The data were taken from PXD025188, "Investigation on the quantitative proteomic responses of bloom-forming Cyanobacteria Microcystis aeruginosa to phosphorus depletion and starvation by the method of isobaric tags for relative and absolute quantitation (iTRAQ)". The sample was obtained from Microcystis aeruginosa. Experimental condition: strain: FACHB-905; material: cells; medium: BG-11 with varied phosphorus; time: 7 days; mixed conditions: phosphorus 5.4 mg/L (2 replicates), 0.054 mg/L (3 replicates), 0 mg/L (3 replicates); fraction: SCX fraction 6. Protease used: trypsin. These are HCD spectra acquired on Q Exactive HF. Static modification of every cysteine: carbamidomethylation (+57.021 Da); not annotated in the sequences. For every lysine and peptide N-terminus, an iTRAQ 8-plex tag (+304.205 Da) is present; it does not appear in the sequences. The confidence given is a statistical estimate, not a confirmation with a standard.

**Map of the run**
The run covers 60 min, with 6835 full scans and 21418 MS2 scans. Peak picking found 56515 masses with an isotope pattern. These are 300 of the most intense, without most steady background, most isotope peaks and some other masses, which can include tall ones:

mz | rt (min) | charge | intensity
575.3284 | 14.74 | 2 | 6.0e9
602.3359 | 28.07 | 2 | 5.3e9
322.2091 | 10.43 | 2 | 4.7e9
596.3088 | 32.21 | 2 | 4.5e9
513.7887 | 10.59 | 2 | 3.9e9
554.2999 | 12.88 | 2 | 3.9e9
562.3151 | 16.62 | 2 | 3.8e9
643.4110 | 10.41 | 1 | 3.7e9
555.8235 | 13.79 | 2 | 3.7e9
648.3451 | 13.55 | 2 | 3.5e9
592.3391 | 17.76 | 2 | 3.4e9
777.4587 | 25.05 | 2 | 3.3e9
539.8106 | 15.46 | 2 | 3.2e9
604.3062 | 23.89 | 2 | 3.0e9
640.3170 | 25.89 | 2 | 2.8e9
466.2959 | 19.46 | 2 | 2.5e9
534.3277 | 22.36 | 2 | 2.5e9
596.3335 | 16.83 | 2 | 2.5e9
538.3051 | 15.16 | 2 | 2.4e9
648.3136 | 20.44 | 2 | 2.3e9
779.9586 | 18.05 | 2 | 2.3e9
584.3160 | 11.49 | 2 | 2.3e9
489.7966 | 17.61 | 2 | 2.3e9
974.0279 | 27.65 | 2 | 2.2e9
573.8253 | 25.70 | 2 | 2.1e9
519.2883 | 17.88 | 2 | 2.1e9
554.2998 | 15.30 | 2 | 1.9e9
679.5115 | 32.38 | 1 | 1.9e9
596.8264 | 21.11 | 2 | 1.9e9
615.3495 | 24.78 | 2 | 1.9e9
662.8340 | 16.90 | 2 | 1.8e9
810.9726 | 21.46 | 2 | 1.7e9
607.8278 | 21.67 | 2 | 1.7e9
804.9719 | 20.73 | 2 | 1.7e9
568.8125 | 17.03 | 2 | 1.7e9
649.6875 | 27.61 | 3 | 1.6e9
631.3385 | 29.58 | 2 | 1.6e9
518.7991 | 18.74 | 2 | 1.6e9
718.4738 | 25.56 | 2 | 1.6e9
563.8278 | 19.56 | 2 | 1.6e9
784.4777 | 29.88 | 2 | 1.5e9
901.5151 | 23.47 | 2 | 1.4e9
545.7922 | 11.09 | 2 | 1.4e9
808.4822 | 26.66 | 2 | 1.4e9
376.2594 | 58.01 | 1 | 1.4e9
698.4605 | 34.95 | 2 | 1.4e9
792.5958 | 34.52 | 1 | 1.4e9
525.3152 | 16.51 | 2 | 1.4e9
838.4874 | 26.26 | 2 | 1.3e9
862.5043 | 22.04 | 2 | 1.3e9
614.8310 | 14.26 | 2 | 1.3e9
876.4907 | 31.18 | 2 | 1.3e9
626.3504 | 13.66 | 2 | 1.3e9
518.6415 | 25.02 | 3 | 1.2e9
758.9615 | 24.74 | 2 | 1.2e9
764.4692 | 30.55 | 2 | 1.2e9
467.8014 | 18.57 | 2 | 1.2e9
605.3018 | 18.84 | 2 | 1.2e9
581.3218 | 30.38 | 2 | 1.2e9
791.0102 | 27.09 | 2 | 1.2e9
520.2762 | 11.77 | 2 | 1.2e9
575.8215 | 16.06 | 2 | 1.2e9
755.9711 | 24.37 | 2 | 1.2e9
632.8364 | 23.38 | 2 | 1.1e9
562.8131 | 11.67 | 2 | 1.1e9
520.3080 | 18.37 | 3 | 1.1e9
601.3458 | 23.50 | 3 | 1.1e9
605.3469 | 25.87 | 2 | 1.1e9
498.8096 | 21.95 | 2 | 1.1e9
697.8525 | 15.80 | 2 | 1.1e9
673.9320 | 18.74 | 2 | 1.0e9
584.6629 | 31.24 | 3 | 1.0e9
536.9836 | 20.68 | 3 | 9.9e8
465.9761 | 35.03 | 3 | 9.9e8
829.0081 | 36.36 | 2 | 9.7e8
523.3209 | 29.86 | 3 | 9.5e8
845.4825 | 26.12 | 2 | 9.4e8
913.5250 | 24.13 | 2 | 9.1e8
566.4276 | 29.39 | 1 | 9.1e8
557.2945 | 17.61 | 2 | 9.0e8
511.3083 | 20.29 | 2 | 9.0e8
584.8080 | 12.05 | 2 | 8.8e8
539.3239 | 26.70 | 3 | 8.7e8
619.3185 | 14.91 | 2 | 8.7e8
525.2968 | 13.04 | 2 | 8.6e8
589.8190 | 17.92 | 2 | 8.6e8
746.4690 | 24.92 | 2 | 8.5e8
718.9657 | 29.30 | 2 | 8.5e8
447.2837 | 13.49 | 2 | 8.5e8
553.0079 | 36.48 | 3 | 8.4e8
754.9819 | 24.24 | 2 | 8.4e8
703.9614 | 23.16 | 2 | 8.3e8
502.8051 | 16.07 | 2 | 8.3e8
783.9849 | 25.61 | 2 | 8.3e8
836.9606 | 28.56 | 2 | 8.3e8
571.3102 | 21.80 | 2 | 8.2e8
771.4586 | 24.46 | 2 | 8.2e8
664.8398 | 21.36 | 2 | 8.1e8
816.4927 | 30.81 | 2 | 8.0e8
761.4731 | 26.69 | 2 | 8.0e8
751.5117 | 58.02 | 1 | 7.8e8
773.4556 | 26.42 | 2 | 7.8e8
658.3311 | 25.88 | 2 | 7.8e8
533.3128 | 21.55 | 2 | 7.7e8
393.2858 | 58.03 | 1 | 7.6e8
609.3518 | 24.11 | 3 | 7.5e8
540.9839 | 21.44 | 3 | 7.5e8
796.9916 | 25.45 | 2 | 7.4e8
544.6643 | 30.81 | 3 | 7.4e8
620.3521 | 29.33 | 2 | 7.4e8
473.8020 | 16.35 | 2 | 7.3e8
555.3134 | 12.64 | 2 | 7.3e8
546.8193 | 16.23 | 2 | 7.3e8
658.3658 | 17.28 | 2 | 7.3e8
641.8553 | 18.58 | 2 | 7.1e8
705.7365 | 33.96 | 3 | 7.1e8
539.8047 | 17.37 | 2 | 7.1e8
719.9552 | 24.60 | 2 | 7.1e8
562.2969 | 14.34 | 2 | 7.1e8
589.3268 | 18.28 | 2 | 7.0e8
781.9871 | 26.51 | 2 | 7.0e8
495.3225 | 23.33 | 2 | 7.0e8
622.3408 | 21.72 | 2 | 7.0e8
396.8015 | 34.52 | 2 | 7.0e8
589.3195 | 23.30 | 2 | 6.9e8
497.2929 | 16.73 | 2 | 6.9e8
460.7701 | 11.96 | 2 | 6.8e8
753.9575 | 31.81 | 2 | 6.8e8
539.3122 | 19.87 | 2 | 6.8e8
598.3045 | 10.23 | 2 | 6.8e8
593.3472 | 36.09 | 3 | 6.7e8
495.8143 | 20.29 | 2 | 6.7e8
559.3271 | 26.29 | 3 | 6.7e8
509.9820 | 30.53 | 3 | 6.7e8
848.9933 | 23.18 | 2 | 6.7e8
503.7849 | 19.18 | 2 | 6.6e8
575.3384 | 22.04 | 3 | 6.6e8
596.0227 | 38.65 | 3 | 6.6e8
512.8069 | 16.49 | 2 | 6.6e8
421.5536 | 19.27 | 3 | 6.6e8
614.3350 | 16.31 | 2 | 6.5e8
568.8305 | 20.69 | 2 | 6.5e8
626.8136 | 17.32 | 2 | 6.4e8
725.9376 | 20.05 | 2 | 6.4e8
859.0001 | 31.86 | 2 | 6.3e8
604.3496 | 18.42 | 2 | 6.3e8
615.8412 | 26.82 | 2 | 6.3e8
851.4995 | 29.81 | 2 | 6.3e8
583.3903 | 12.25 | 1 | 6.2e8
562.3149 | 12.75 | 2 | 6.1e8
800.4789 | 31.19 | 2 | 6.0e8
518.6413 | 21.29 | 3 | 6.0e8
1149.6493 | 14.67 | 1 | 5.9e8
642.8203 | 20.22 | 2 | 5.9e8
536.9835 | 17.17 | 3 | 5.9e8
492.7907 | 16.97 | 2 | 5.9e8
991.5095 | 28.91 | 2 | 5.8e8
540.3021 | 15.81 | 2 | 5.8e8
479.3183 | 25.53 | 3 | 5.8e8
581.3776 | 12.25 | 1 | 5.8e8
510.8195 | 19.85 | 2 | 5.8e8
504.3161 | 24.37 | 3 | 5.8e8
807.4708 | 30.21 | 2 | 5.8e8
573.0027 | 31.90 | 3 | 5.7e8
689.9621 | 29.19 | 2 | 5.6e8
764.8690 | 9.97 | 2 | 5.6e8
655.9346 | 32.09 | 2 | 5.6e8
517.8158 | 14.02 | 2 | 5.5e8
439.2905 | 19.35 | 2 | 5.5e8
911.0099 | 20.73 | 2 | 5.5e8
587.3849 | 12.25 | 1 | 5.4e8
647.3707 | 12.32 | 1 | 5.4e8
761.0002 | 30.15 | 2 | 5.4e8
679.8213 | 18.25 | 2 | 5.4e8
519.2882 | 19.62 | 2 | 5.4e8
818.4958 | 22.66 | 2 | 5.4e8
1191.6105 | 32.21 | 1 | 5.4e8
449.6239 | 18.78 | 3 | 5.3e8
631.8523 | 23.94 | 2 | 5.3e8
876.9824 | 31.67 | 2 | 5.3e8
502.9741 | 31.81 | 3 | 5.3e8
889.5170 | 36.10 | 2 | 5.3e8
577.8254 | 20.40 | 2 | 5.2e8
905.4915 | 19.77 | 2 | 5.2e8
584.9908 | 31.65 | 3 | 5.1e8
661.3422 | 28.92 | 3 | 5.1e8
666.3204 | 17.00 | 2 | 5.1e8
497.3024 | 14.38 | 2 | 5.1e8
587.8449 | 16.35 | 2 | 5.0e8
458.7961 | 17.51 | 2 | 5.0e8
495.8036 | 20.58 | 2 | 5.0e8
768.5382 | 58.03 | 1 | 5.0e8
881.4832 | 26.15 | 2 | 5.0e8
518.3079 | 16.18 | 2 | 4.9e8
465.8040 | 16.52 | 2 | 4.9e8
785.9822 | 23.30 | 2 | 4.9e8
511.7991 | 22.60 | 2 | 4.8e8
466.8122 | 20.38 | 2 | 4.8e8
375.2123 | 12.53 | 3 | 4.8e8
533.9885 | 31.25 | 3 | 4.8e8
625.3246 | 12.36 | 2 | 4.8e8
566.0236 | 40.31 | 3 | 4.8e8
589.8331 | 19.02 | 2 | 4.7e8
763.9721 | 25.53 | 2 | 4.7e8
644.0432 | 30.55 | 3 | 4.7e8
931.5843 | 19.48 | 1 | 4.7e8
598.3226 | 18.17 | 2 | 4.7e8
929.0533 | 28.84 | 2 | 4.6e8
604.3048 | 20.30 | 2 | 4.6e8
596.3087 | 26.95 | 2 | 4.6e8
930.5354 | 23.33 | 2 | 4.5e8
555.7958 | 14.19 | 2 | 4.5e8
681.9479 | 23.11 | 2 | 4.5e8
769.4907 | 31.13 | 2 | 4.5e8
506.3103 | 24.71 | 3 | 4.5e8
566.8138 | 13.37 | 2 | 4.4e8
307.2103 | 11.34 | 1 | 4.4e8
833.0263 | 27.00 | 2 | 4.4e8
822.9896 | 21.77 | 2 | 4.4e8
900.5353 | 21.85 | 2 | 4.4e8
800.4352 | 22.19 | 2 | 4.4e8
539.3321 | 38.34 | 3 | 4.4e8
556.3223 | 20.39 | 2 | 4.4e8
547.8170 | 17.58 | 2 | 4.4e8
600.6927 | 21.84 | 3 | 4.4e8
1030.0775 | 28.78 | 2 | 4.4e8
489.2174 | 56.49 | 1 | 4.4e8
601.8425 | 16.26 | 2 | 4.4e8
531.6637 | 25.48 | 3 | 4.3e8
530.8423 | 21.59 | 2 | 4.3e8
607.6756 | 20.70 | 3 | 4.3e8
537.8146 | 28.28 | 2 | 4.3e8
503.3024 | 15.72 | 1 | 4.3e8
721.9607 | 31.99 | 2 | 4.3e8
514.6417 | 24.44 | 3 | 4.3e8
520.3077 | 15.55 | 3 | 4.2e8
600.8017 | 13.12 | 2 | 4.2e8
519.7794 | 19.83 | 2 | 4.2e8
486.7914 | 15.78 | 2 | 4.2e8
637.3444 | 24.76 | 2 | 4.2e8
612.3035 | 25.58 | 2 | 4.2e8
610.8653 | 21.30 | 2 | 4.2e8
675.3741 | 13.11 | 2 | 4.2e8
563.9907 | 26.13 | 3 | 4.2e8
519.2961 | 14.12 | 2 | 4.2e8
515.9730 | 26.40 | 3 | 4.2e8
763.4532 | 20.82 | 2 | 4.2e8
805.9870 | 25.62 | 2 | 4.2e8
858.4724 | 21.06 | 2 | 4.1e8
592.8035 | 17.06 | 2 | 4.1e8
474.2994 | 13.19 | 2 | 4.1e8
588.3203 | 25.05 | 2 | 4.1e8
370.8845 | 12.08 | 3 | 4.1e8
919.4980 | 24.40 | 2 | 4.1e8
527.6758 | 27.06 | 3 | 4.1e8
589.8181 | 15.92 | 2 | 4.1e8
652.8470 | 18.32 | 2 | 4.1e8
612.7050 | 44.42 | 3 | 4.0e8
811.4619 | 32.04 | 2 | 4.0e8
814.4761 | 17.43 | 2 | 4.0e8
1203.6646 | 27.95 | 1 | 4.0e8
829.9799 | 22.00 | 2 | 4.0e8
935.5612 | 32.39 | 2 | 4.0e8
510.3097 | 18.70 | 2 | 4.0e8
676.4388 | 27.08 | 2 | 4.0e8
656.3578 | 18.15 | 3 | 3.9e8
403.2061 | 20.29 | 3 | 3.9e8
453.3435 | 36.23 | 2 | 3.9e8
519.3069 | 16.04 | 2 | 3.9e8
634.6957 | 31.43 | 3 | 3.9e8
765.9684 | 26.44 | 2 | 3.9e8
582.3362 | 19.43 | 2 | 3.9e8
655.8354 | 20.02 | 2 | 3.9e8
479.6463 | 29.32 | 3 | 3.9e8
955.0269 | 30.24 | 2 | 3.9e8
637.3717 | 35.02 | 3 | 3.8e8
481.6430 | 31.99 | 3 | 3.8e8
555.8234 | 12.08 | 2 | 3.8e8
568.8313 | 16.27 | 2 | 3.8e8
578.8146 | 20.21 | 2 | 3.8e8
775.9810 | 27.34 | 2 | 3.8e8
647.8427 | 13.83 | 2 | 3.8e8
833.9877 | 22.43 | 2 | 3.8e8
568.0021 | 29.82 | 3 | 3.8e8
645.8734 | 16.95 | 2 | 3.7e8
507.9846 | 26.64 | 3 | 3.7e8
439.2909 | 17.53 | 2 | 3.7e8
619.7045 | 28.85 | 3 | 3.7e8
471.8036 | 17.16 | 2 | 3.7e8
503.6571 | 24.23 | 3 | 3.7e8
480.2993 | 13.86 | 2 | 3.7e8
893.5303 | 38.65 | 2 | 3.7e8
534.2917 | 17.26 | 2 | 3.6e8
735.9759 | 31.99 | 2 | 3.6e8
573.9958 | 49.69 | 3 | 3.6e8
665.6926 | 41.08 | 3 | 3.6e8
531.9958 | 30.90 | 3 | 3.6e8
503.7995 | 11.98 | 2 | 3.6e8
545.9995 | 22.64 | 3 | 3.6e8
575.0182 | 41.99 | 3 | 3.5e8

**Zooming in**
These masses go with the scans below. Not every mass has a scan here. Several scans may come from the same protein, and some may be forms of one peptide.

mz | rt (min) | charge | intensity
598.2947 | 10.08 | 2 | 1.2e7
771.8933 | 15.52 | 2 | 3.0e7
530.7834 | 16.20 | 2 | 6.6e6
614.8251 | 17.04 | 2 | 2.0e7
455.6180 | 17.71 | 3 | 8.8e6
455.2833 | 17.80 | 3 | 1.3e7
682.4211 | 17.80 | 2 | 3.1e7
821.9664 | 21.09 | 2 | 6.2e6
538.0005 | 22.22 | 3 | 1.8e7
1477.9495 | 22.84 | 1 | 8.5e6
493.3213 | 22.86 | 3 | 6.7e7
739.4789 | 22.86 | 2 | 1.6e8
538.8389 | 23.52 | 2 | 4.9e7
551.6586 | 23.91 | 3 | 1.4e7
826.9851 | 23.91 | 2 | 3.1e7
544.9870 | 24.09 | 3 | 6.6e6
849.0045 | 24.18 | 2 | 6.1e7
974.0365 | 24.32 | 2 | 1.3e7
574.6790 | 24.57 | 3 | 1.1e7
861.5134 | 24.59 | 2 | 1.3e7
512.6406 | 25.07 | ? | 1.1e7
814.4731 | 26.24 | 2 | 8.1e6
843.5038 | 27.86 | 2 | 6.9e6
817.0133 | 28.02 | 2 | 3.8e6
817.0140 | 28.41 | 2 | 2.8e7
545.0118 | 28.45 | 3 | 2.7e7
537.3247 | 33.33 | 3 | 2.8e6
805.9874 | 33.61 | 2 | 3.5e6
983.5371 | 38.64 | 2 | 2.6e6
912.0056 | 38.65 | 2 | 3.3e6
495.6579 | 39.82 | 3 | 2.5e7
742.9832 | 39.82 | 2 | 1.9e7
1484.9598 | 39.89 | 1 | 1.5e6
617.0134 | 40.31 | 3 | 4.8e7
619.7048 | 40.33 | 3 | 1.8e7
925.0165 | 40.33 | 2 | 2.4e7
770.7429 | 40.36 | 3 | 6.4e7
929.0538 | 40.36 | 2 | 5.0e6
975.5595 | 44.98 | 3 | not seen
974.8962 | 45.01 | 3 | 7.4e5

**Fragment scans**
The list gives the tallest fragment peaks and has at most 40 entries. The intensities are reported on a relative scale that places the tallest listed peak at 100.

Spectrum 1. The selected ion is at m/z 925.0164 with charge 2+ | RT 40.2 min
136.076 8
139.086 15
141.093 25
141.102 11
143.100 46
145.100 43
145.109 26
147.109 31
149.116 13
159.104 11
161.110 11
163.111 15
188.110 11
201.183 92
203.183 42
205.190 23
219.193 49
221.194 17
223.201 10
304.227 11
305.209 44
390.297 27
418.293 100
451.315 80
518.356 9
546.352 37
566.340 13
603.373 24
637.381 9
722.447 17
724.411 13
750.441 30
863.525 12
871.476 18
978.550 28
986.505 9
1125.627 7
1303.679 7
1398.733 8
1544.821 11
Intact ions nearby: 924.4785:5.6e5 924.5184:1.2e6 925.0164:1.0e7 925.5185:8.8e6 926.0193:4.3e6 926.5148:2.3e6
Annotated peaks: tag ion 305.21, a1 390.30, b1 418.29, y1 451.32, a2 518.36, b2 546.35, y2 566.34, b3 603.37, y3 637.38, a4 722.45, y4 724.41, b4 750.44, b5 863.53, y5 871.48, b6 978.55, y6 986.51, b7 1125.63, y9 1303.68
Sequences that fit:
- IQGFIDFSADK (99%)
From: Uncharacterized protein (MAE_45800, B0JUF4)

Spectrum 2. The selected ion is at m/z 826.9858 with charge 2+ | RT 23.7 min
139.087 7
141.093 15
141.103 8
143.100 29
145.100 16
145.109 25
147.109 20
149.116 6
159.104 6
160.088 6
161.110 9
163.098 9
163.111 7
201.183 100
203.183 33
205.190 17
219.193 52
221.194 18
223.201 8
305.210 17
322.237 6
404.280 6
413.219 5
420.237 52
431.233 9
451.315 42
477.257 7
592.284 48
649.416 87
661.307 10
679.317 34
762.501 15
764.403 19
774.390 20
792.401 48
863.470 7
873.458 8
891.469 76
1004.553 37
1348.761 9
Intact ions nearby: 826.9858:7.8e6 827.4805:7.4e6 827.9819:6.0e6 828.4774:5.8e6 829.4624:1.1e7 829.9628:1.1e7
Annotated peaks: tag ion 305.21, b1 420.24, y1 451.32, b2 477.26, b3 592.28, y3 649.42, b4-H2O 661.31, b4 679.32, y4 762.50, a5 764.40, b5-H2O 774.39, b5 792.40, a6 863.47, b6-H2O 873.46, b6 891.47, b7 1004.55
Sequences that fit:
- DGDSIVIPTK (99%)
From: Putative capsule polysaccharide export protein (MAE_41410, B0JR94)

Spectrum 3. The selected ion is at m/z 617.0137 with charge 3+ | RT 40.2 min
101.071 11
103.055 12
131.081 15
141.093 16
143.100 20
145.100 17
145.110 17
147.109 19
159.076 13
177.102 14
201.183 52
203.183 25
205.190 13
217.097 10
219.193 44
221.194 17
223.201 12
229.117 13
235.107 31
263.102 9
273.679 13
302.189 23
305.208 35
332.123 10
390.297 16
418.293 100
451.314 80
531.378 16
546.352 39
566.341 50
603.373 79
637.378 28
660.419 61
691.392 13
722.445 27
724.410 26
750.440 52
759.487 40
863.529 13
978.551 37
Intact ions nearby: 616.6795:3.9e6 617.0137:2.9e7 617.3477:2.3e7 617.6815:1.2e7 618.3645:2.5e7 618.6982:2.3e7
The same neutral mass as scan 1, in a different charge state and at about the same time. Recurring here: scan 1's b3, b4, b5, b6, y1, y2, y3 and y4.
Annotated peaks: Q immonium 101.07, internal-SA-CO 131.08, internal-SA 159.08, internal-FS-H2O 217.10, internal-ID 229.12, internal-FS 235.11, internal-DF 263.10, tag ion 305.21, a1 390.30, b1 418.29, y1 451.31, b2 546.35, y2 566.34, b3 603.37, y3 637.38, a4 722.45, y4 724.41, b4 750.44, b5 863.53, b6 978.55
Sequences that fit:
- IQGFIDFSADK (99%)
From: Uncharacterized protein (MAE_45800, B0JUF4)

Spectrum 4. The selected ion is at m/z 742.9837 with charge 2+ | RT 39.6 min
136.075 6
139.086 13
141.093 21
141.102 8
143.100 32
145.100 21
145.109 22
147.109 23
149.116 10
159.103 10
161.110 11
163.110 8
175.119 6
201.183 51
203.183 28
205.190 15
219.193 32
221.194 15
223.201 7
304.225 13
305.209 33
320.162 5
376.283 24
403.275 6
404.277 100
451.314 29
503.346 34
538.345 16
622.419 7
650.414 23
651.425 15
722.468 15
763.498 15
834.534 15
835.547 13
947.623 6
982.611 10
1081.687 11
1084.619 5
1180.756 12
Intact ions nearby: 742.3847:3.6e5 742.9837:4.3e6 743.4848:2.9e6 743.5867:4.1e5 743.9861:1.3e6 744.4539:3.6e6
Annotated peaks: tag ion 305.21, a1 376.28, b1 404.28, y1 451.31, b2 503.35, y2 538.35, a3 622.42, b3 650.41, y3 651.43, y4 722.47, b4 763.50, b5 834.53, y5 835.55, b6 947.62, y6 982.61, y7 1081.69
Sequences that fit:
- VVFLALSK (99%)
From: Hydrophobic amino acid uptake ABC-transporter (MAE_28730, B0JJQ3)

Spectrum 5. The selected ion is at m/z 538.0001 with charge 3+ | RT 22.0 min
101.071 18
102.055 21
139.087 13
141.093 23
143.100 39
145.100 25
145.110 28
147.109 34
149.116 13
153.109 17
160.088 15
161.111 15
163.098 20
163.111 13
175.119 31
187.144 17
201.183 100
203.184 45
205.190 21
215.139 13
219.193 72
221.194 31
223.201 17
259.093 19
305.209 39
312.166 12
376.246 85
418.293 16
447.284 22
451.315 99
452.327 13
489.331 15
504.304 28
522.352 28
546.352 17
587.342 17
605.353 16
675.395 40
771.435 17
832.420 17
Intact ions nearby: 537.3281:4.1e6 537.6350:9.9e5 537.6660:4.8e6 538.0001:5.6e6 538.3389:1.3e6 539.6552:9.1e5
Annotated peaks: Q immonium 101.07, tag ion 305.21, b1 376.25, y5²⁺ 447.28, y1 451.32, b2 504.30, b3-H2O 587.34, b3 605.35
Sequences that fit:
- AQTIDLTLK picked at isotope +1 (98%)
From: Uncharacterized protein (MAE_45800, B0JUF4)

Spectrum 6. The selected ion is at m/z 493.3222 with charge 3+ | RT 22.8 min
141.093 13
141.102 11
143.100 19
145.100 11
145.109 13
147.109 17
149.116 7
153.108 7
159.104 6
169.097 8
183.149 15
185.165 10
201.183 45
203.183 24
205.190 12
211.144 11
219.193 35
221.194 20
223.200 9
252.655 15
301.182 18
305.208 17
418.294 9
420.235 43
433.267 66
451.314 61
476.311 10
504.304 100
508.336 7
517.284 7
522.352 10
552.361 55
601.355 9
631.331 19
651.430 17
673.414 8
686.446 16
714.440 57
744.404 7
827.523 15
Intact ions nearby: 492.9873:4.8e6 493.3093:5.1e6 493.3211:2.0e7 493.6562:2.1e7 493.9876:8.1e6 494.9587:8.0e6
Annotated peaks: internal-AP-CO 141.10, internal-AP 169.10, internal-PL-CO 183.15, internal-PL 211.14, tag ion 305.21, b1 433.27, y1 451.31, a2 476.31, b2 504.30, y2 552.36, b3 601.36, y3 651.43, a4 686.45, b4 714.44, b5 827.52
Sequences that fit:
- QAPLLVTK (99%)
From: proton-translocating NAD(P)(+) transhydrogenase (MAE_61960, B0JKG4)

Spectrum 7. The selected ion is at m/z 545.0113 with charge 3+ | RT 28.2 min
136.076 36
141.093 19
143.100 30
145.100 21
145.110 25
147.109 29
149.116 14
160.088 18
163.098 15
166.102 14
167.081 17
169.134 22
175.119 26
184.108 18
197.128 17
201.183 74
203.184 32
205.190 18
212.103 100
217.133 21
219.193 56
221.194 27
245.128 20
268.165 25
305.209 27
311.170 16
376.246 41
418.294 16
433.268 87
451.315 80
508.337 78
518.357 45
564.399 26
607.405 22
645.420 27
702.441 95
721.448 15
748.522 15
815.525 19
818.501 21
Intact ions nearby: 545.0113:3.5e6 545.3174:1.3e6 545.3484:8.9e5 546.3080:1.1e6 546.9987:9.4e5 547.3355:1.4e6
Annotated peaks: internal-PN-CO 184.11, internal-PN 212.10, internal-GLP 268.17, tag ion 305.21, internal-PNV 311.17, b1 376.25, b2 433.27, y1 451.32, y2 508.34, a3 518.36, y3 607.41, b4 645.42, b5 702.44, y4 721.45, b6 815.53, y5 818.50
Sequences that fit:
- AGIVGLPNVGK (99%)
From: Ribosome-binding ATPase YchF (ychF, B0JHK9)

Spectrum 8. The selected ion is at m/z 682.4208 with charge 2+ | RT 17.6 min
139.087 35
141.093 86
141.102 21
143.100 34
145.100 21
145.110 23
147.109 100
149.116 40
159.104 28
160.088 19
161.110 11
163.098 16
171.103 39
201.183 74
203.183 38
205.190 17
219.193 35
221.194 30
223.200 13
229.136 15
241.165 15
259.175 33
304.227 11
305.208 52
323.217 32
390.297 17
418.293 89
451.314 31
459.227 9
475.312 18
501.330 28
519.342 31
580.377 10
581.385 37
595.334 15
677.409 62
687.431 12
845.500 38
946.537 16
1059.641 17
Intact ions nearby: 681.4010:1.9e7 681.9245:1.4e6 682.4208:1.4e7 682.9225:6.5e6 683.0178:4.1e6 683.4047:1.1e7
Annotated peaks: tag ion 305.21, a1 390.30, b1 418.29, y1 451.31, b2-H2O 501.33, b2 519.34, y3 677.41, b4 687.43, y5 845.50, y6 946.54
Sequences that fit:
- LTPAPEK (90%)
From: Uncharacterized protein (MAE_45800, B0JUF4)

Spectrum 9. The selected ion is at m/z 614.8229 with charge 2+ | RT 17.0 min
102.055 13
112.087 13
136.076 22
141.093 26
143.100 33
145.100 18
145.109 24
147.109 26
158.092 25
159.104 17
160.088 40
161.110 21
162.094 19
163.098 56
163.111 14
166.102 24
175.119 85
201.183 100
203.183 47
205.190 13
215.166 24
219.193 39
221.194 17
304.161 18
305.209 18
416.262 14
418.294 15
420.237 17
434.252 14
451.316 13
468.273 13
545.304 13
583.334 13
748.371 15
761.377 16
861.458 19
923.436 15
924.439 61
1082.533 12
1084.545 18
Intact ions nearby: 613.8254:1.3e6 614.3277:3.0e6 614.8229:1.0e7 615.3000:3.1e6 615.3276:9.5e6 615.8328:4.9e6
Annotated peaks: E immonium 102.06, R-NH3 immonium 112.09, Y immonium 136.08, y1-NH3 158.09, y1 175.12, y3 416.26, b1 468.27, y4 545.30, y6 761.38, b5-H2O 923.44
Sequences that fit:
- YSEEQLR (98%)
From: Glycosyl transferase (MAE_48850, B0JVW4)

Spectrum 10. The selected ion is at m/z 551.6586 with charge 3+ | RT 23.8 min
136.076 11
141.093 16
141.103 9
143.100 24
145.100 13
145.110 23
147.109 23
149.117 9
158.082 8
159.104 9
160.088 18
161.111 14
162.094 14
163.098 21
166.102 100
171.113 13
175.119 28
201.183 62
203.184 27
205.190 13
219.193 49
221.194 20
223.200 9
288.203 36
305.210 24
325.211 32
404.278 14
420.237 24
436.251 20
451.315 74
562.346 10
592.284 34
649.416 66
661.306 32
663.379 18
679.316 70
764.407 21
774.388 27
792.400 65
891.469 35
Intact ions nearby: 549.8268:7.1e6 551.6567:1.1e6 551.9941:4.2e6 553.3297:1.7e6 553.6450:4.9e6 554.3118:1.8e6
The same neutral mass as scan 2, at another charge and at about the same time. Recurring here: scan 2's b1, b3, b4, b5, b6, y1 and y3.
Annotated peaks: tag ion 305.21, y3²⁺ 325.21, b1 420.24, y1 451.32, b3 592.28, y3 649.42, b4-H2O 661.31, b4 679.32, a5 764.41, b5-H2O 774.39, b5 792.40, b6 891.47
Sequences that fit:
- DGDSIVIPTK (99%)
From: Putative capsule polysaccharide export protein (MAE_41410, B0JR94)

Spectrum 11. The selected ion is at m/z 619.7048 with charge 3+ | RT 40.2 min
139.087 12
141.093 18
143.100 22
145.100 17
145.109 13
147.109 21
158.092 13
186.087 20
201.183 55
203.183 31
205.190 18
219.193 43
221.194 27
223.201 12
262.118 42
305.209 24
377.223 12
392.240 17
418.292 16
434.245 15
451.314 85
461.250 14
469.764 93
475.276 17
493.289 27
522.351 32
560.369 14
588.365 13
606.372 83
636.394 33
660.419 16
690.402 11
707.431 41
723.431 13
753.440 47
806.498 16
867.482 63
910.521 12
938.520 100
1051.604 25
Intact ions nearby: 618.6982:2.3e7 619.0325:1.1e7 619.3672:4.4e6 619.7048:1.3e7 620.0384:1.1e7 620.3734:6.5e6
Annotated peaks: internal-NA-CO 158.09, internal-NA 186.09, internal-FN 262.12, tag ion 305.21, b1 392.24, y1 451.31, b2-H2O 475.28, b2 493.29, y2 522.35, b3-H2O 588.37, b3 606.37, y3 636.39, y4-NH3 690.40, y4 707.43, b4 753.44, y5 806.50, b5 867.48, a6 910.52, b6 938.52, b7 1051.60
Sequences that fit:
- STLFNALVANAK (99%)
From: Ribosome-binding ATPase YchF (ychF, B0JHK9)

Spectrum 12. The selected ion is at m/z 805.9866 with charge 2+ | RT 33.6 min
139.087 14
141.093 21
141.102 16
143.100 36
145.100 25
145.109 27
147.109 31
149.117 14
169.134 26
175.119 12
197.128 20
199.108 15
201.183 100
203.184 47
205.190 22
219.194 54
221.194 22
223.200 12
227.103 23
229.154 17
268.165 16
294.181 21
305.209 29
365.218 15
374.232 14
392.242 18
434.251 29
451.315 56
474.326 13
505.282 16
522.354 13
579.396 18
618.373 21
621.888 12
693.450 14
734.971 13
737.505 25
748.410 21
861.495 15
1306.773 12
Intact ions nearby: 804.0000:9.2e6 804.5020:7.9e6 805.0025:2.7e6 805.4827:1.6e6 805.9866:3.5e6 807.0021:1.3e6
Annotated peaks: b1 434.25, y1 451.32, b3 618.37, y5-H2O 861.50
Sequences that fit:
- EALLEAVEK picked at isotope +1 (25%)
- GEIRTLDAK (10%)
- anything else (65%)
More than one peptide fits the precursor and some of the fragments.
From: Transposase (MAE_30320, B0JKR5), if the peptide is right

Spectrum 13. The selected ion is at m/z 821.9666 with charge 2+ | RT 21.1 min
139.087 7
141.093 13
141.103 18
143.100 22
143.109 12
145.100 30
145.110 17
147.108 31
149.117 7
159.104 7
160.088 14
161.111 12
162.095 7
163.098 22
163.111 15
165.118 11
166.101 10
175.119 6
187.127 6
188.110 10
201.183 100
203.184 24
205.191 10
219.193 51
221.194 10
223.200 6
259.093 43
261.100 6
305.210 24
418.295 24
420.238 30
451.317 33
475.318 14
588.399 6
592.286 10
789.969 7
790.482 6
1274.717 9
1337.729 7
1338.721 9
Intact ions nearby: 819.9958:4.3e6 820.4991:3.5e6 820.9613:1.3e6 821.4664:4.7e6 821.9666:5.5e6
Annotated peaks: tag ion 305.21, b1 418.30, y1 451.32, b2 475.32, b3 588.40, prec-CH4SO²⁺ 789.97
Sequences that fit:
- IGIGAEM(+15.99)AEK (55%)
- anything else (45%)
From: Ferrous iron transport protein A (feoA, B0JLG8), if the peptide is right

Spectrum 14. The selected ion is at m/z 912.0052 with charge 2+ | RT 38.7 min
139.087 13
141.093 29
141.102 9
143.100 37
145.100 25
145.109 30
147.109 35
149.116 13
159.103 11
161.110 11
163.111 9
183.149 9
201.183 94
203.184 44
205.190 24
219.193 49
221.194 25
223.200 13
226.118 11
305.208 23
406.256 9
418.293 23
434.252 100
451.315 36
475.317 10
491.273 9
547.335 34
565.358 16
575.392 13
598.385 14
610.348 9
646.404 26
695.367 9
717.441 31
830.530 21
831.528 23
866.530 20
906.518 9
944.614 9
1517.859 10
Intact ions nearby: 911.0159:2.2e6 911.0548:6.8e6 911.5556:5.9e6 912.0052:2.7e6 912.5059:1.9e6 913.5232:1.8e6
Annotated peaks: tag ion 305.21, a1 406.26, b1 434.25, y1 451.32, b2 491.27, y2 598.39, a3 610.35, b4 695.37
Sequences that fit:
- EGFGPFVADFK picked at isotope +1 (99%)
From: N-acetylornithine aminotransferase (argD, B0JLH6)

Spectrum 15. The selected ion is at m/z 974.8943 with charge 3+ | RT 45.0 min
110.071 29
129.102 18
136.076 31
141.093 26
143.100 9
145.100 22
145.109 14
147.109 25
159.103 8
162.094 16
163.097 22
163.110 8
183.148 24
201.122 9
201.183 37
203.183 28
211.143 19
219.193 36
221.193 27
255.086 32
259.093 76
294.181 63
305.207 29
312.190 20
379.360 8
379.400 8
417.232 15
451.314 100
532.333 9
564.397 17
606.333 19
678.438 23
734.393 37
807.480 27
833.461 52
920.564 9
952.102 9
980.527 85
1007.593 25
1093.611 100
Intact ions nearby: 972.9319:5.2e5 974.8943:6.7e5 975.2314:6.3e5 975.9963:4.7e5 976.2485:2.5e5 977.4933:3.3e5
Annotated peaks: internal-IP-CO 183.15, internal-TV 201.12, internal-IP 211.14, internal-PLT-H2O 294.18, tag ion 305.21, internal-PLT 312.19, y1 451.31, y2 564.40, b3 606.33, y3 678.44, b4 734.39, y4 807.48, b5 833.46, y5 920.56, b6 980.53, y6 1007.59, b7 1093.61
Sequences that fit:
- TAEQVFIPLTVGGGIQSLENIK (99%)
From: Imidazole glycerol phosphate synthase subunit HisF (hisF, B0JY78)

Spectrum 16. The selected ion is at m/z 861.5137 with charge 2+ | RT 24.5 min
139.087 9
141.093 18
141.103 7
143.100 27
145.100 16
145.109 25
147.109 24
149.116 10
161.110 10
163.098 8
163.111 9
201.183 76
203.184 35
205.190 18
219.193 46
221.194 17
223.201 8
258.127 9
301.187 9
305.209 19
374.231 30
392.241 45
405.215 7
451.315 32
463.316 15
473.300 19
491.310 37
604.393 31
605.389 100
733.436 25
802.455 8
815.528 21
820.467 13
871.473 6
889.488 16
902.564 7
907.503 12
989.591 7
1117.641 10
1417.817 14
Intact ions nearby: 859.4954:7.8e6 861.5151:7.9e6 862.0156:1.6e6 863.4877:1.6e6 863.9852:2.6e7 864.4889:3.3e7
Annotated peaks: tag ion 305.21, b1 392.24, y1 451.32, a2 463.32, b2-H2O 473.30, b2 491.31, b3 604.39, y3 605.39, b4 733.44, b5-H2O 802.46, y5 815.53, b5 820.47, b6-H2O 889.49, y6 902.56, b6 907.50, y7 989.59, b8 1117.64
Sequences that fit:
- SVLESSPLPGK (99%)
From: DNA gyrase subunit B (gyrB, B0JVQ2)

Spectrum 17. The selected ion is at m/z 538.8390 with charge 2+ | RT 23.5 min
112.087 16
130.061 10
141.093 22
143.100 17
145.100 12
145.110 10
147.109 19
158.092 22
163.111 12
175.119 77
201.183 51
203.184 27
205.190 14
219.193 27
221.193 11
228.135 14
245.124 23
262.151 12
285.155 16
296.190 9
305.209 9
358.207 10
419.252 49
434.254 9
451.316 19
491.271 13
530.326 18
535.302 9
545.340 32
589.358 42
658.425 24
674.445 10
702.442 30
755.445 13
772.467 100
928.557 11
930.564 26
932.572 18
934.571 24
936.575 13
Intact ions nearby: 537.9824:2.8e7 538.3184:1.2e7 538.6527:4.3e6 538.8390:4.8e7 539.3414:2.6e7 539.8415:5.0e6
Annotated peaks: R-NH3 immonium 112.09, y1-NH3 158.09, y1 175.12, y2-NH3 245.12, y2 262.15, y3-NH3 358.21, b1 419.25, prec-NH3²⁺ 530.33, y5 545.34, b3 589.36, y6 658.43, a4 674.45, b4 702.44
Sequences that fit:
- NLGLLSR (99%)
From: Ribosome-binding ATPase YchF (ychF, B0JHK9)

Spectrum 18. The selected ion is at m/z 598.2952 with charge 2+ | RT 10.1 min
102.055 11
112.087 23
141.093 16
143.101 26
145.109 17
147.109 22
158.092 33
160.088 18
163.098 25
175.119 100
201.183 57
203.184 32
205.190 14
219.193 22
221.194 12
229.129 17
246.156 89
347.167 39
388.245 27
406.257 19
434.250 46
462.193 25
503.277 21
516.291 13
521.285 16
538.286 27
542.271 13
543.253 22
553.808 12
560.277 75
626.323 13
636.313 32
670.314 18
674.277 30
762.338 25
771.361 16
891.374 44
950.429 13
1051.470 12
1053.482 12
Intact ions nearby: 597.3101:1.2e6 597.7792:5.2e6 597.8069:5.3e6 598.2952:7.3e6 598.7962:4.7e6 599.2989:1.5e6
Annotated peaks: E immonium 102.06, R-NH3 immonium 112.09, y1-NH3 158.09, y1 175.12, y2-NH3 229.13, y2 246.16, a1 406.26, b1 434.25, b2-H2O 503.28, b2 521.29, y5-H2O 542.27, y5-NH3 543.25, y5 560.28, b3 636.31, y7 762.34, b6 950.43
Sequences that fit:
- ESDQGEAR (98%)
From: proton-translocating NAD(P)(+) transhydrogenase (MAE_61960, B0JKG4)

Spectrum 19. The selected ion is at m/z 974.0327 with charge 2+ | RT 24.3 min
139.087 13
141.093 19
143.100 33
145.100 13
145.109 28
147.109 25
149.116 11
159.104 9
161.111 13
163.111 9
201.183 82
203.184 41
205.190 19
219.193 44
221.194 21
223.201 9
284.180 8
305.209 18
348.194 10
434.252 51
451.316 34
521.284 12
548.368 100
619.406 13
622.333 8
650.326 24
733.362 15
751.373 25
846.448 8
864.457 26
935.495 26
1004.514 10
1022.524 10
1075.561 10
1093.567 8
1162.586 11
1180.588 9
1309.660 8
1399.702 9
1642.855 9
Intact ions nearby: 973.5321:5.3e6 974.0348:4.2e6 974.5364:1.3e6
Annotated peaks: tag ion 305.21, b1 434.25, y1 451.32, b2 521.28, y2 548.37, y3 619.41, a3 622.33, b3 650.33, b4-H2O 733.36, b4 751.37, b5-H2O 846.45, b5 864.46, b6 935.50, b7-H2O 1004.51, b7 1022.52, b8-H2O 1075.56, b8 1093.57, b9-H2O 1162.59, b9 1180.59, b10-H2O 1309.66
Sequences that fit:
- ESETLASASFAPK picked at isotope +1 (99%)
From: Putative capsule polysaccharide export protein (MAE_41410, B0JR94)

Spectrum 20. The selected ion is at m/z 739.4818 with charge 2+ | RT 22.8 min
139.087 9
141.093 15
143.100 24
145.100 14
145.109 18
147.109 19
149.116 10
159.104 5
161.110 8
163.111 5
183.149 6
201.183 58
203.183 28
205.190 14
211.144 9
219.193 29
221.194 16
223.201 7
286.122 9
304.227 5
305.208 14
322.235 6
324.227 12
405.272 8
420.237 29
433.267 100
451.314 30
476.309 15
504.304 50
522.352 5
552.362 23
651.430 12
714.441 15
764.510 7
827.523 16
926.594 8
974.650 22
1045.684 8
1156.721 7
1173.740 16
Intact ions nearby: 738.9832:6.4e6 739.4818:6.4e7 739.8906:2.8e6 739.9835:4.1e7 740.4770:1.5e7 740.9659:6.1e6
The same neutral mass as scan 6, in a different charge state and at about the same time. The peaks in common include scan 6's b1, b2, b4, b5, y1, y2 and y3.
Annotated peaks: internal-PL-CO 183.15, internal-PL 211.14, tag ion 305.21, internal-PLL 324.23, a1 405.27, b1 433.27, y1 451.31, a2 476.31, b2 504.30, y2 552.36, y3 651.43, b4 714.44, y4 764.51, b5 827.52, b6 926.59, y6 974.65, y7 1045.68
Sequences that fit:
- QAPLLVTK (99%)
From: proton-translocating NAD(P)(+) transhydrogenase (MAE_61960, B0JKG4)

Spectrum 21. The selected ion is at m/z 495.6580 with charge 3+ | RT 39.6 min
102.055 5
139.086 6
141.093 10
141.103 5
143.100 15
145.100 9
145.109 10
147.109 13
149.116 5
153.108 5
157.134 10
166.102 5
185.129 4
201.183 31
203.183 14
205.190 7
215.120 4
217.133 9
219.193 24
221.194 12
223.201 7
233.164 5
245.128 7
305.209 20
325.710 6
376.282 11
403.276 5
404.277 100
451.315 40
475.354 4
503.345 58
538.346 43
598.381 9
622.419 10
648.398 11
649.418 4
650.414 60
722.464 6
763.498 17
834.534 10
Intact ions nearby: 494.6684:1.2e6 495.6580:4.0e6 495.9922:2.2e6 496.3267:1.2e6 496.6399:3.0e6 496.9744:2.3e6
Same neutral mass as scan 4, in a different charge state and at about the same time. Recurring here: that scan's b1, b2, b3, b4, b5, y1, y2 and y4.
Annotated peaks: tag ion 305.21, a1 376.28, b1 404.28, y1 451.32, a2 475.35, b2 503.35, y2 538.35, a3 622.42, b3 650.41, y4 722.46, b4 763.50, b5 834.53
Sequences that fit:
- VVFLALSK (99%)
From: Hydrophobic amino acid uptake ABC-transporter (MAE_28730, B0JJQ3)

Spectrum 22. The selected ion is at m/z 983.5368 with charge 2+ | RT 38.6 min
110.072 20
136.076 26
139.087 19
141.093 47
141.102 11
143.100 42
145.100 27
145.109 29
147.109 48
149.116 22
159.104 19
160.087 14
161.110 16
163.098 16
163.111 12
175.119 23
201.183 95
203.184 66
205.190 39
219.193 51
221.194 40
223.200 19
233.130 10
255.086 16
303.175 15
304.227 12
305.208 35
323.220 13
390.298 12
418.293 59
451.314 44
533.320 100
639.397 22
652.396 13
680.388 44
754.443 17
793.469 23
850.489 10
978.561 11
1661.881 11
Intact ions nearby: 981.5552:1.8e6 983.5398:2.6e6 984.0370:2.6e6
Annotated peaks: tag ion 305.21, a1 390.30, b1 418.29, y1 451.31, b2 533.32, y3 639.40, a3 652.40, b3 680.39, b4 793.47, b5 850.49
Sequences that fit:
- LDFIGQSFDSTK (99%)
From: Uncharacterized protein (MAE_45800, B0JUF4)

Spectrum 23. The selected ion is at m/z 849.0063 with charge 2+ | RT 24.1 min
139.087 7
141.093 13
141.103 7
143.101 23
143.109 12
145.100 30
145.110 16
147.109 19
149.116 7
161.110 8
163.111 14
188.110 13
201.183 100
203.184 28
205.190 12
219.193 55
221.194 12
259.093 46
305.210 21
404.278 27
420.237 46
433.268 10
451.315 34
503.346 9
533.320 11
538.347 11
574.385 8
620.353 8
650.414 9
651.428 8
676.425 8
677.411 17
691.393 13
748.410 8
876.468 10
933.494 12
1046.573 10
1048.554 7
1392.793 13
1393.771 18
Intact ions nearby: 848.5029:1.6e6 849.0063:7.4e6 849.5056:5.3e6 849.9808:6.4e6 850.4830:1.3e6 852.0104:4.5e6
Annotated peaks: tag ion 305.21, b1 420.24, y1 451.32, b2 533.32, y2 538.35, b3 620.35, y3 651.43, b4 748.41, b5 876.47, b6 933.49, b7 1046.57
Sequences that fit:
- DLSQQGLLSK (99%)
From: Uncharacterized protein (MAE_45800, B0JUF4)

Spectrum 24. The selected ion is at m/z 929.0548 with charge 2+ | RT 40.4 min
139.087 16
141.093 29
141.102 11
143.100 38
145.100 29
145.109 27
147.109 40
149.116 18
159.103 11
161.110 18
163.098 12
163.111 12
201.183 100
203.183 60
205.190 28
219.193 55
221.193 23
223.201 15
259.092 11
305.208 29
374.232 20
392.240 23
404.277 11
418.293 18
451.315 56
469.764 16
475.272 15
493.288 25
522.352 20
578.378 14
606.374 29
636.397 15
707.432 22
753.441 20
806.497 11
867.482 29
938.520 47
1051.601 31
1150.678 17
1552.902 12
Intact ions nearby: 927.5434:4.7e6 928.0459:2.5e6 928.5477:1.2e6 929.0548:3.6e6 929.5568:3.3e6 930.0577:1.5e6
Same neutral mass as scan 11, in a different charge state and at about the same time. Shared peaks include that scan's b5, b6, b7, y1, y2, y3, y4 and y5.
Annotated peaks: tag ion 305.21, b1 392.24, y1 451.32, b2 493.29, y2 522.35, a3 578.38, b3 606.37, y3 636.40, y4 707.43, b4 753.44, y5 806.50, b5 867.48, b6 938.52, b7 1051.60, b8 1150.68
Sequences that fit:
- STLFNALVANAK (99%)
From: Ribosome-binding ATPase YchF (ychF, B0JHK9)

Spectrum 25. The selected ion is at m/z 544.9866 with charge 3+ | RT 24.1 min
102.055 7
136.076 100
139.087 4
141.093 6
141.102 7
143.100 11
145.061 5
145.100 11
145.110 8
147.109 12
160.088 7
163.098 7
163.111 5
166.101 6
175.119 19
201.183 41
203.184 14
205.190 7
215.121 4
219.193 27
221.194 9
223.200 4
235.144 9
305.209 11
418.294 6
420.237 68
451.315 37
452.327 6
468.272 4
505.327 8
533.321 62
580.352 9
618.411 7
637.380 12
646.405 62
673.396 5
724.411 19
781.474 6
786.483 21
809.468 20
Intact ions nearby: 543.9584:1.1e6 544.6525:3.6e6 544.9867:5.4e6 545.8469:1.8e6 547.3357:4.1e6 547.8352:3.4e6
Annotated peaks: E immonium 102.06, Y immonium 136.08, internal-SG 145.06, tag ion 305.21, b1 420.24, y1 451.32, a2 505.33, b2 533.32, y2 580.35, a3 618.41, y3 637.38, b3 646.41, y4 724.41, a4 781.47, b4 809.47
Sequences that fit:
- DIIYVSGEK picked at isotope +1 (99%)
From: DNA gyrase subunit B (gyrB, B0JVQ2)

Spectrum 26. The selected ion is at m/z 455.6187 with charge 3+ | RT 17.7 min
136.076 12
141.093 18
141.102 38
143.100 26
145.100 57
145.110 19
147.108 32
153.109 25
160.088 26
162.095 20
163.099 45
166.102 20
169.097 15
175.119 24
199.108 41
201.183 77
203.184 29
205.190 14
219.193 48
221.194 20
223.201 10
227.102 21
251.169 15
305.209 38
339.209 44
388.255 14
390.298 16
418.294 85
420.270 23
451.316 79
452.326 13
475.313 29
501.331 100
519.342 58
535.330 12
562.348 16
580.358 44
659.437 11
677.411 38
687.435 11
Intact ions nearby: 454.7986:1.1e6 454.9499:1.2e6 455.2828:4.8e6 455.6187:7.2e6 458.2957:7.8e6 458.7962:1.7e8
Annotated peaks: tag ion 305.21, y3²⁺ 339.21, a1 390.30, b1 418.29, y1 451.32, b2-H2O 501.33, b2 519.34, y2-H2O 562.35, y2 580.36, a4 659.44, y3 677.41, b4 687.44
Sequences that fit:
- LTPAPEK picked at isotope +1 (98%)
From: Uncharacterized protein (MAE_45800, B0JUF4)

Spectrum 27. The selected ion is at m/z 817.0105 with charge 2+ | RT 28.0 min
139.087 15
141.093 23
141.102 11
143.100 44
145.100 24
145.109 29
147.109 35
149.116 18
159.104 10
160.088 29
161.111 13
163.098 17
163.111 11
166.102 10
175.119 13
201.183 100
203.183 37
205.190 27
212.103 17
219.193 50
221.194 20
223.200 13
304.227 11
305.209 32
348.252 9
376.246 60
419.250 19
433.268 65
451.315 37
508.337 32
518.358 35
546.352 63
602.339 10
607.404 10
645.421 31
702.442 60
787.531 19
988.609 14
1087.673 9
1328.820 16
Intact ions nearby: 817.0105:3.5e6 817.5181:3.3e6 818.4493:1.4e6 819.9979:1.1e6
Same neutral mass as scan 7, at another charge and at about the same time. Recurring here: scan 7's b1, b2, b4, b5, y1, y2 and y3.
Annotated peaks: tag ion 305.21, a1 348.25, b1 376.25, b2 433.27, y1 451.32, y2 508.34, a3 518.36, b3 546.35, y3 607.40, b4 645.42, b5 702.44, y7 988.61, y8 1087.67
Sequences that fit:
- AGIVGLPNVGK (99%)
From: Ribosome-binding ATPase YchF (ychF, B0JHK9)

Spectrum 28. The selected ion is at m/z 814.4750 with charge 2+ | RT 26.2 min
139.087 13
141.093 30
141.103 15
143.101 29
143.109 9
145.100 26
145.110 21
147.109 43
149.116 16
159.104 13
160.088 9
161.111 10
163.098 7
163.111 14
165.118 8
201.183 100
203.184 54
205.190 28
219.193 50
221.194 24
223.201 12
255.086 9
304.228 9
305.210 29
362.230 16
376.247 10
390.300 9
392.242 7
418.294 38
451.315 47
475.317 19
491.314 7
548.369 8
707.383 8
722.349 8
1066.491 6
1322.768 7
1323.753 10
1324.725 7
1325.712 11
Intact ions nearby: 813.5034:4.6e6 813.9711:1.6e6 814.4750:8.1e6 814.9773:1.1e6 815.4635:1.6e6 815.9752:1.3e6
Annotated peaks: a1 390.30, b1 418.29, y1 451.32, b2 475.32
Sequences that fit:
- IGIGAEMAEK picked at isotope +1 (30%)
- anything else (70%)
From: Ferrous iron transport protein A (feoA, B0JLG8), if the peptide is right

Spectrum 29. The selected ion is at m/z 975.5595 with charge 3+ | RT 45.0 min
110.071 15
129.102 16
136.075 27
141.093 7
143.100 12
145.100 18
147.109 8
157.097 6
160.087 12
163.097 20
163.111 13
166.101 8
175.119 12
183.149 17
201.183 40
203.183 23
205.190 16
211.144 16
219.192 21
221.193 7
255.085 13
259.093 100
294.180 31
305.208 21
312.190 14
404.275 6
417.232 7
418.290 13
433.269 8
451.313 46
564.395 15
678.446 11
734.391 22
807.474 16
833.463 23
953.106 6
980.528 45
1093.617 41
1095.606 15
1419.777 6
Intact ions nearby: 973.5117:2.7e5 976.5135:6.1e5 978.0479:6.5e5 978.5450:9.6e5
Annotated peaks: internal-PLT-H2O 294.18, tag ion 305.21, internal-PLT 312.19, y1 451.31, y2 564.40, y3 678.45, b4 734.39, y4 807.47, b5 833.46, b6 980.53, b7 1093.62, y11 1419.78
Sequences that fit:
- TAEQVFIPLTVGGGIQSLENIK picked at isotope +2 (90%)
From: Imidazole glycerol phosphate synthase subunit HisF (hisF, B0JY78)

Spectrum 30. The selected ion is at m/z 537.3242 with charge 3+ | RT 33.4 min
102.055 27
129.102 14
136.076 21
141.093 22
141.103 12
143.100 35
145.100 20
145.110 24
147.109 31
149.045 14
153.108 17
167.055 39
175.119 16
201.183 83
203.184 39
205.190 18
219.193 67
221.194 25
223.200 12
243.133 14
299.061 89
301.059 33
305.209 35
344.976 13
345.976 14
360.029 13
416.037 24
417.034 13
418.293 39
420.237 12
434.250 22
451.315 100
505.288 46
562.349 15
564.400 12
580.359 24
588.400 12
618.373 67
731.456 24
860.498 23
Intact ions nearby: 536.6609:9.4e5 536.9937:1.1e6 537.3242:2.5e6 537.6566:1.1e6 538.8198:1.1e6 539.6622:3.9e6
Annotated peaks: E immonium 102.06, tag ion 305.21, b1 434.25, y1 451.32, b2 505.29, y2-H2O 562.35, y2 580.36, b3 618.37, b4 731.46, b5 860.50
Sequences that fit:
- EALLEAVEK (95%)
From: Transposase (MAE_30320, B0JKR5)

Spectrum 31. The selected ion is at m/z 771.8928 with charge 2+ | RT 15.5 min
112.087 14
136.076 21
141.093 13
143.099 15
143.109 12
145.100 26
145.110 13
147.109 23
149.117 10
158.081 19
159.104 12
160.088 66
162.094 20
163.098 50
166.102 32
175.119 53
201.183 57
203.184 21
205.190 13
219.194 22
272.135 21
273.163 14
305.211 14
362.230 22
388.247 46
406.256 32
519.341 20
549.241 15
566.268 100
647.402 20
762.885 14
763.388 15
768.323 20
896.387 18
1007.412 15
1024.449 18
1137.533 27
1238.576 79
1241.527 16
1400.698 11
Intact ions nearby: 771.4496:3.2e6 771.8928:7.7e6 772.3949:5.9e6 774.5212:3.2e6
Annotated peaks: R-NH3 immonium 112.09, Y immonium 136.08, y1 175.12, y2-NH3 272.14, tag ion 305.21, b1 406.26, b2 519.34, y4-NH3 549.24, y4 566.27, b3 647.40, prec-H2O²⁺ 762.89, prec-NH3²⁺ 763.39, y6 768.32, y7 896.39, y8-NH3 1007.41, y8 1024.45, y9 1137.53
Sequences that fit:
- TLQQSDNYNR (99%)
From: 4-hydroxy-3-methylbut-2-enyl diphosphate reductase (ispH, B0JVA7)

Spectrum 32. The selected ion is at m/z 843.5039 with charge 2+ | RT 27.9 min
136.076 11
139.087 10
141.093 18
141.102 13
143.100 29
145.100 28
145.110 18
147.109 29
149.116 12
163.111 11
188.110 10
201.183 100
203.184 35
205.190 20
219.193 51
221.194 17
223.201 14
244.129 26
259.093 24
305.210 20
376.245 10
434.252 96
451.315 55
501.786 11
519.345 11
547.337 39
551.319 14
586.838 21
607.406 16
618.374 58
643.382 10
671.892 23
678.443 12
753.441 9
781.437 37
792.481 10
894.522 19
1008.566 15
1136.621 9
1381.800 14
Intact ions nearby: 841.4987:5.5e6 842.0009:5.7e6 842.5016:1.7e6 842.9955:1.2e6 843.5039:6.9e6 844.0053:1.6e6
Annotated peaks: Y immonium 136.08, tag ion 305.21, b1 434.25, y1 451.32, a2 519.35, b2 547.34, y3 607.41, b3 618.37, y4 678.44, a4 753.44, b4 781.44, y5 792.48, b5 894.52, b6 1008.57, b8 1136.62
Sequences that fit:
- ELAYLNAGVK (99%)
From: DNA gyrase subunit B (gyrB, B0JVQ2)

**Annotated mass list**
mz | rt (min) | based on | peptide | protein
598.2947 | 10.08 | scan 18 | ESDQGEAR | proton-translocating NAD(P)(+) transhydrogenase (B0JKG4)
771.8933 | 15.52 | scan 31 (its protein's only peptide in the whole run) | TLQQSDNYNR | ispH (rests on one peptide)
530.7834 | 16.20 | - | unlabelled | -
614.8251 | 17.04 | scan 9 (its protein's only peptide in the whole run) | YSEEQLR | Glycosyl transferase (B0JVW4) (rests on one peptide)
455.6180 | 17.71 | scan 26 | LTPAPEK picked at isotope +1 | Uncharacterized protein (B0JUF4)
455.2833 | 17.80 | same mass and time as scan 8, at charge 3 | LTPAPEK | Uncharacterized protein (B0JUF4)
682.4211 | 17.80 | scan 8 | LTPAPEK | Uncharacterized protein (B0JUF4)
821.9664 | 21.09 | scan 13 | IGIGAEM(+15.99)AEK (uncertain) | feoA, if the peptide is right
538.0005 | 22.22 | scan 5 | AQTIDLTLK picked at isotope +1 | Uncharacterized protein (B0JUF4)
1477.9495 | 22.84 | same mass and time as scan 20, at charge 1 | QAPLLVTK | proton-translocating NAD(P)(+) transhydrogenase (B0JKG4)
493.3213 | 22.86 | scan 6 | QAPLLVTK | proton-translocating NAD(P)(+) transhydrogenase (B0JKG4)
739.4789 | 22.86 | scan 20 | QAPLLVTK | proton-translocating NAD(P)(+) transhydrogenase (B0JKG4)
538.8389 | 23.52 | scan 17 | NLGLLSR | ychF
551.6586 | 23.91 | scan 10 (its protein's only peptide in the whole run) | DGDSIVIPTK | Putative capsule polysaccharide export protein (B0JR94) (rests on one peptide)
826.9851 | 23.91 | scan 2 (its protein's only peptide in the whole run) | DGDSIVIPTK | Putative capsule polysaccharide export protein (B0JR94) (rests on one peptide)
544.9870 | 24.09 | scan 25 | DIIYVSGEK picked at isotope +1 | gyrB
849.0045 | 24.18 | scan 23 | DLSQQGLLSK | Uncharacterized protein (B0JUF4)
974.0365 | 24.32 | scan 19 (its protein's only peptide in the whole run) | ESETLASASFAPK picked at isotope +1 | Putative capsule polysaccharide export protein (B0JR94) (rests on one peptide)
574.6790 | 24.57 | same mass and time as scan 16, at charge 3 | SVLESSPLPGK | gyrB
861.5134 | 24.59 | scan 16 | SVLESSPLPGK | gyrB
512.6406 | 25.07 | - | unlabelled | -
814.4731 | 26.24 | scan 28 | IGIGAEMAEK picked at isotope +1 (only a guess) | feoA, if the peptide is right
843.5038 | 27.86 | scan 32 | ELAYLNAGVK | gyrB
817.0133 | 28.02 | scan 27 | AGIVGLPNVGK | ychF
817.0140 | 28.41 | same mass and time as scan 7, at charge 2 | AGIVGLPNVGK | ychF
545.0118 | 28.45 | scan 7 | AGIVGLPNVGK | ychF
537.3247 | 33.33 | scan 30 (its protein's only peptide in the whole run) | EALLEAVEK | Transposase (B0JKR5) (rests on one peptide)
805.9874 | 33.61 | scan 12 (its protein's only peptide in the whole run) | EALLEAVEK picked at isotope +1 (only a guess) | Transposase (B0JKR5), if the peptide is right (rests on one peptide)
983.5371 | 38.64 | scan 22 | LDFIGQSFDSTK | Uncharacterized protein (B0JUF4)
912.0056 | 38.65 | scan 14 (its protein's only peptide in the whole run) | EGFGPFVADFK picked at isotope +1 | argD (rests on one peptide)
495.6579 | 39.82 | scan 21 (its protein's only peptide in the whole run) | VVFLALSK | Hydrophobic amino acid uptake ABC-transporter (B0JJQ3) (rests on one peptide)
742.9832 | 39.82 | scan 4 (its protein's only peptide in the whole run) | VVFLALSK | Hydrophobic amino acid uptake ABC-transporter (B0JJQ3) (rests on one peptide)
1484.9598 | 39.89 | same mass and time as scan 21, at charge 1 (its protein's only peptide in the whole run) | VVFLALSK | Hydrophobic amino acid uptake ABC-transporter (B0JJQ3) (rests on one peptide)
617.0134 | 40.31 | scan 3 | IQGFIDFSADK | Uncharacterized protein (B0JUF4)
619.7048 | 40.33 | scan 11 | STLFNALVANAK | ychF
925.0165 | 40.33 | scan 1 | IQGFIDFSADK | Uncharacterized protein (B0JUF4)
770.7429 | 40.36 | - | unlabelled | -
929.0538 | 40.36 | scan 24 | STLFNALVANAK | ychF
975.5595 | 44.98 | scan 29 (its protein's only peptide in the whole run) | TAEQVFIPLTVGGGIQSLENIK picked at isotope +2 | hisF (rests on one peptide)
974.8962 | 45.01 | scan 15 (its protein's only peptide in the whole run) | TAEQVFIPLTVGGGIQSLENIK | hisF (rests on one peptide)

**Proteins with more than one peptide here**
- Scans 1, 3, 5, 8, 22, 23 and 26: 5 peptides of Uncharacterized protein (MAE_45800, B0JUF4). These scans cover residues 113-128, 219-230 and 241-261 of its 296 residues.
- Scans 2, 10 and 19: 2 peptides of Putative capsule polysaccharide export protein (MAE_41410, B0JR94). These scans cover residues 215-224 and 359-371 of its 489 residues.
- Scans 6, 18 and 20: 2 peptides of proton-translocating NAD(P)(+) transhydrogenase (MAE_61960, B0JKG4). These scans cover residues 8-15 and 264-271 of its 382 residues.
- Scans 7, 11, 17, 24 and 27: 3 peptides of Ribosome-binding ATPase YchF (ychF, B0JHK9). These scans cover residues 4-26 and 192-198 of its 363 residues.
- Scans 16, 25 and 32: 3 peptides of DNA gyrase subunit B (gyrB, B0JVQ2). These scans cover residues 193-202, 241-249 and 399-409 of its 640 residues.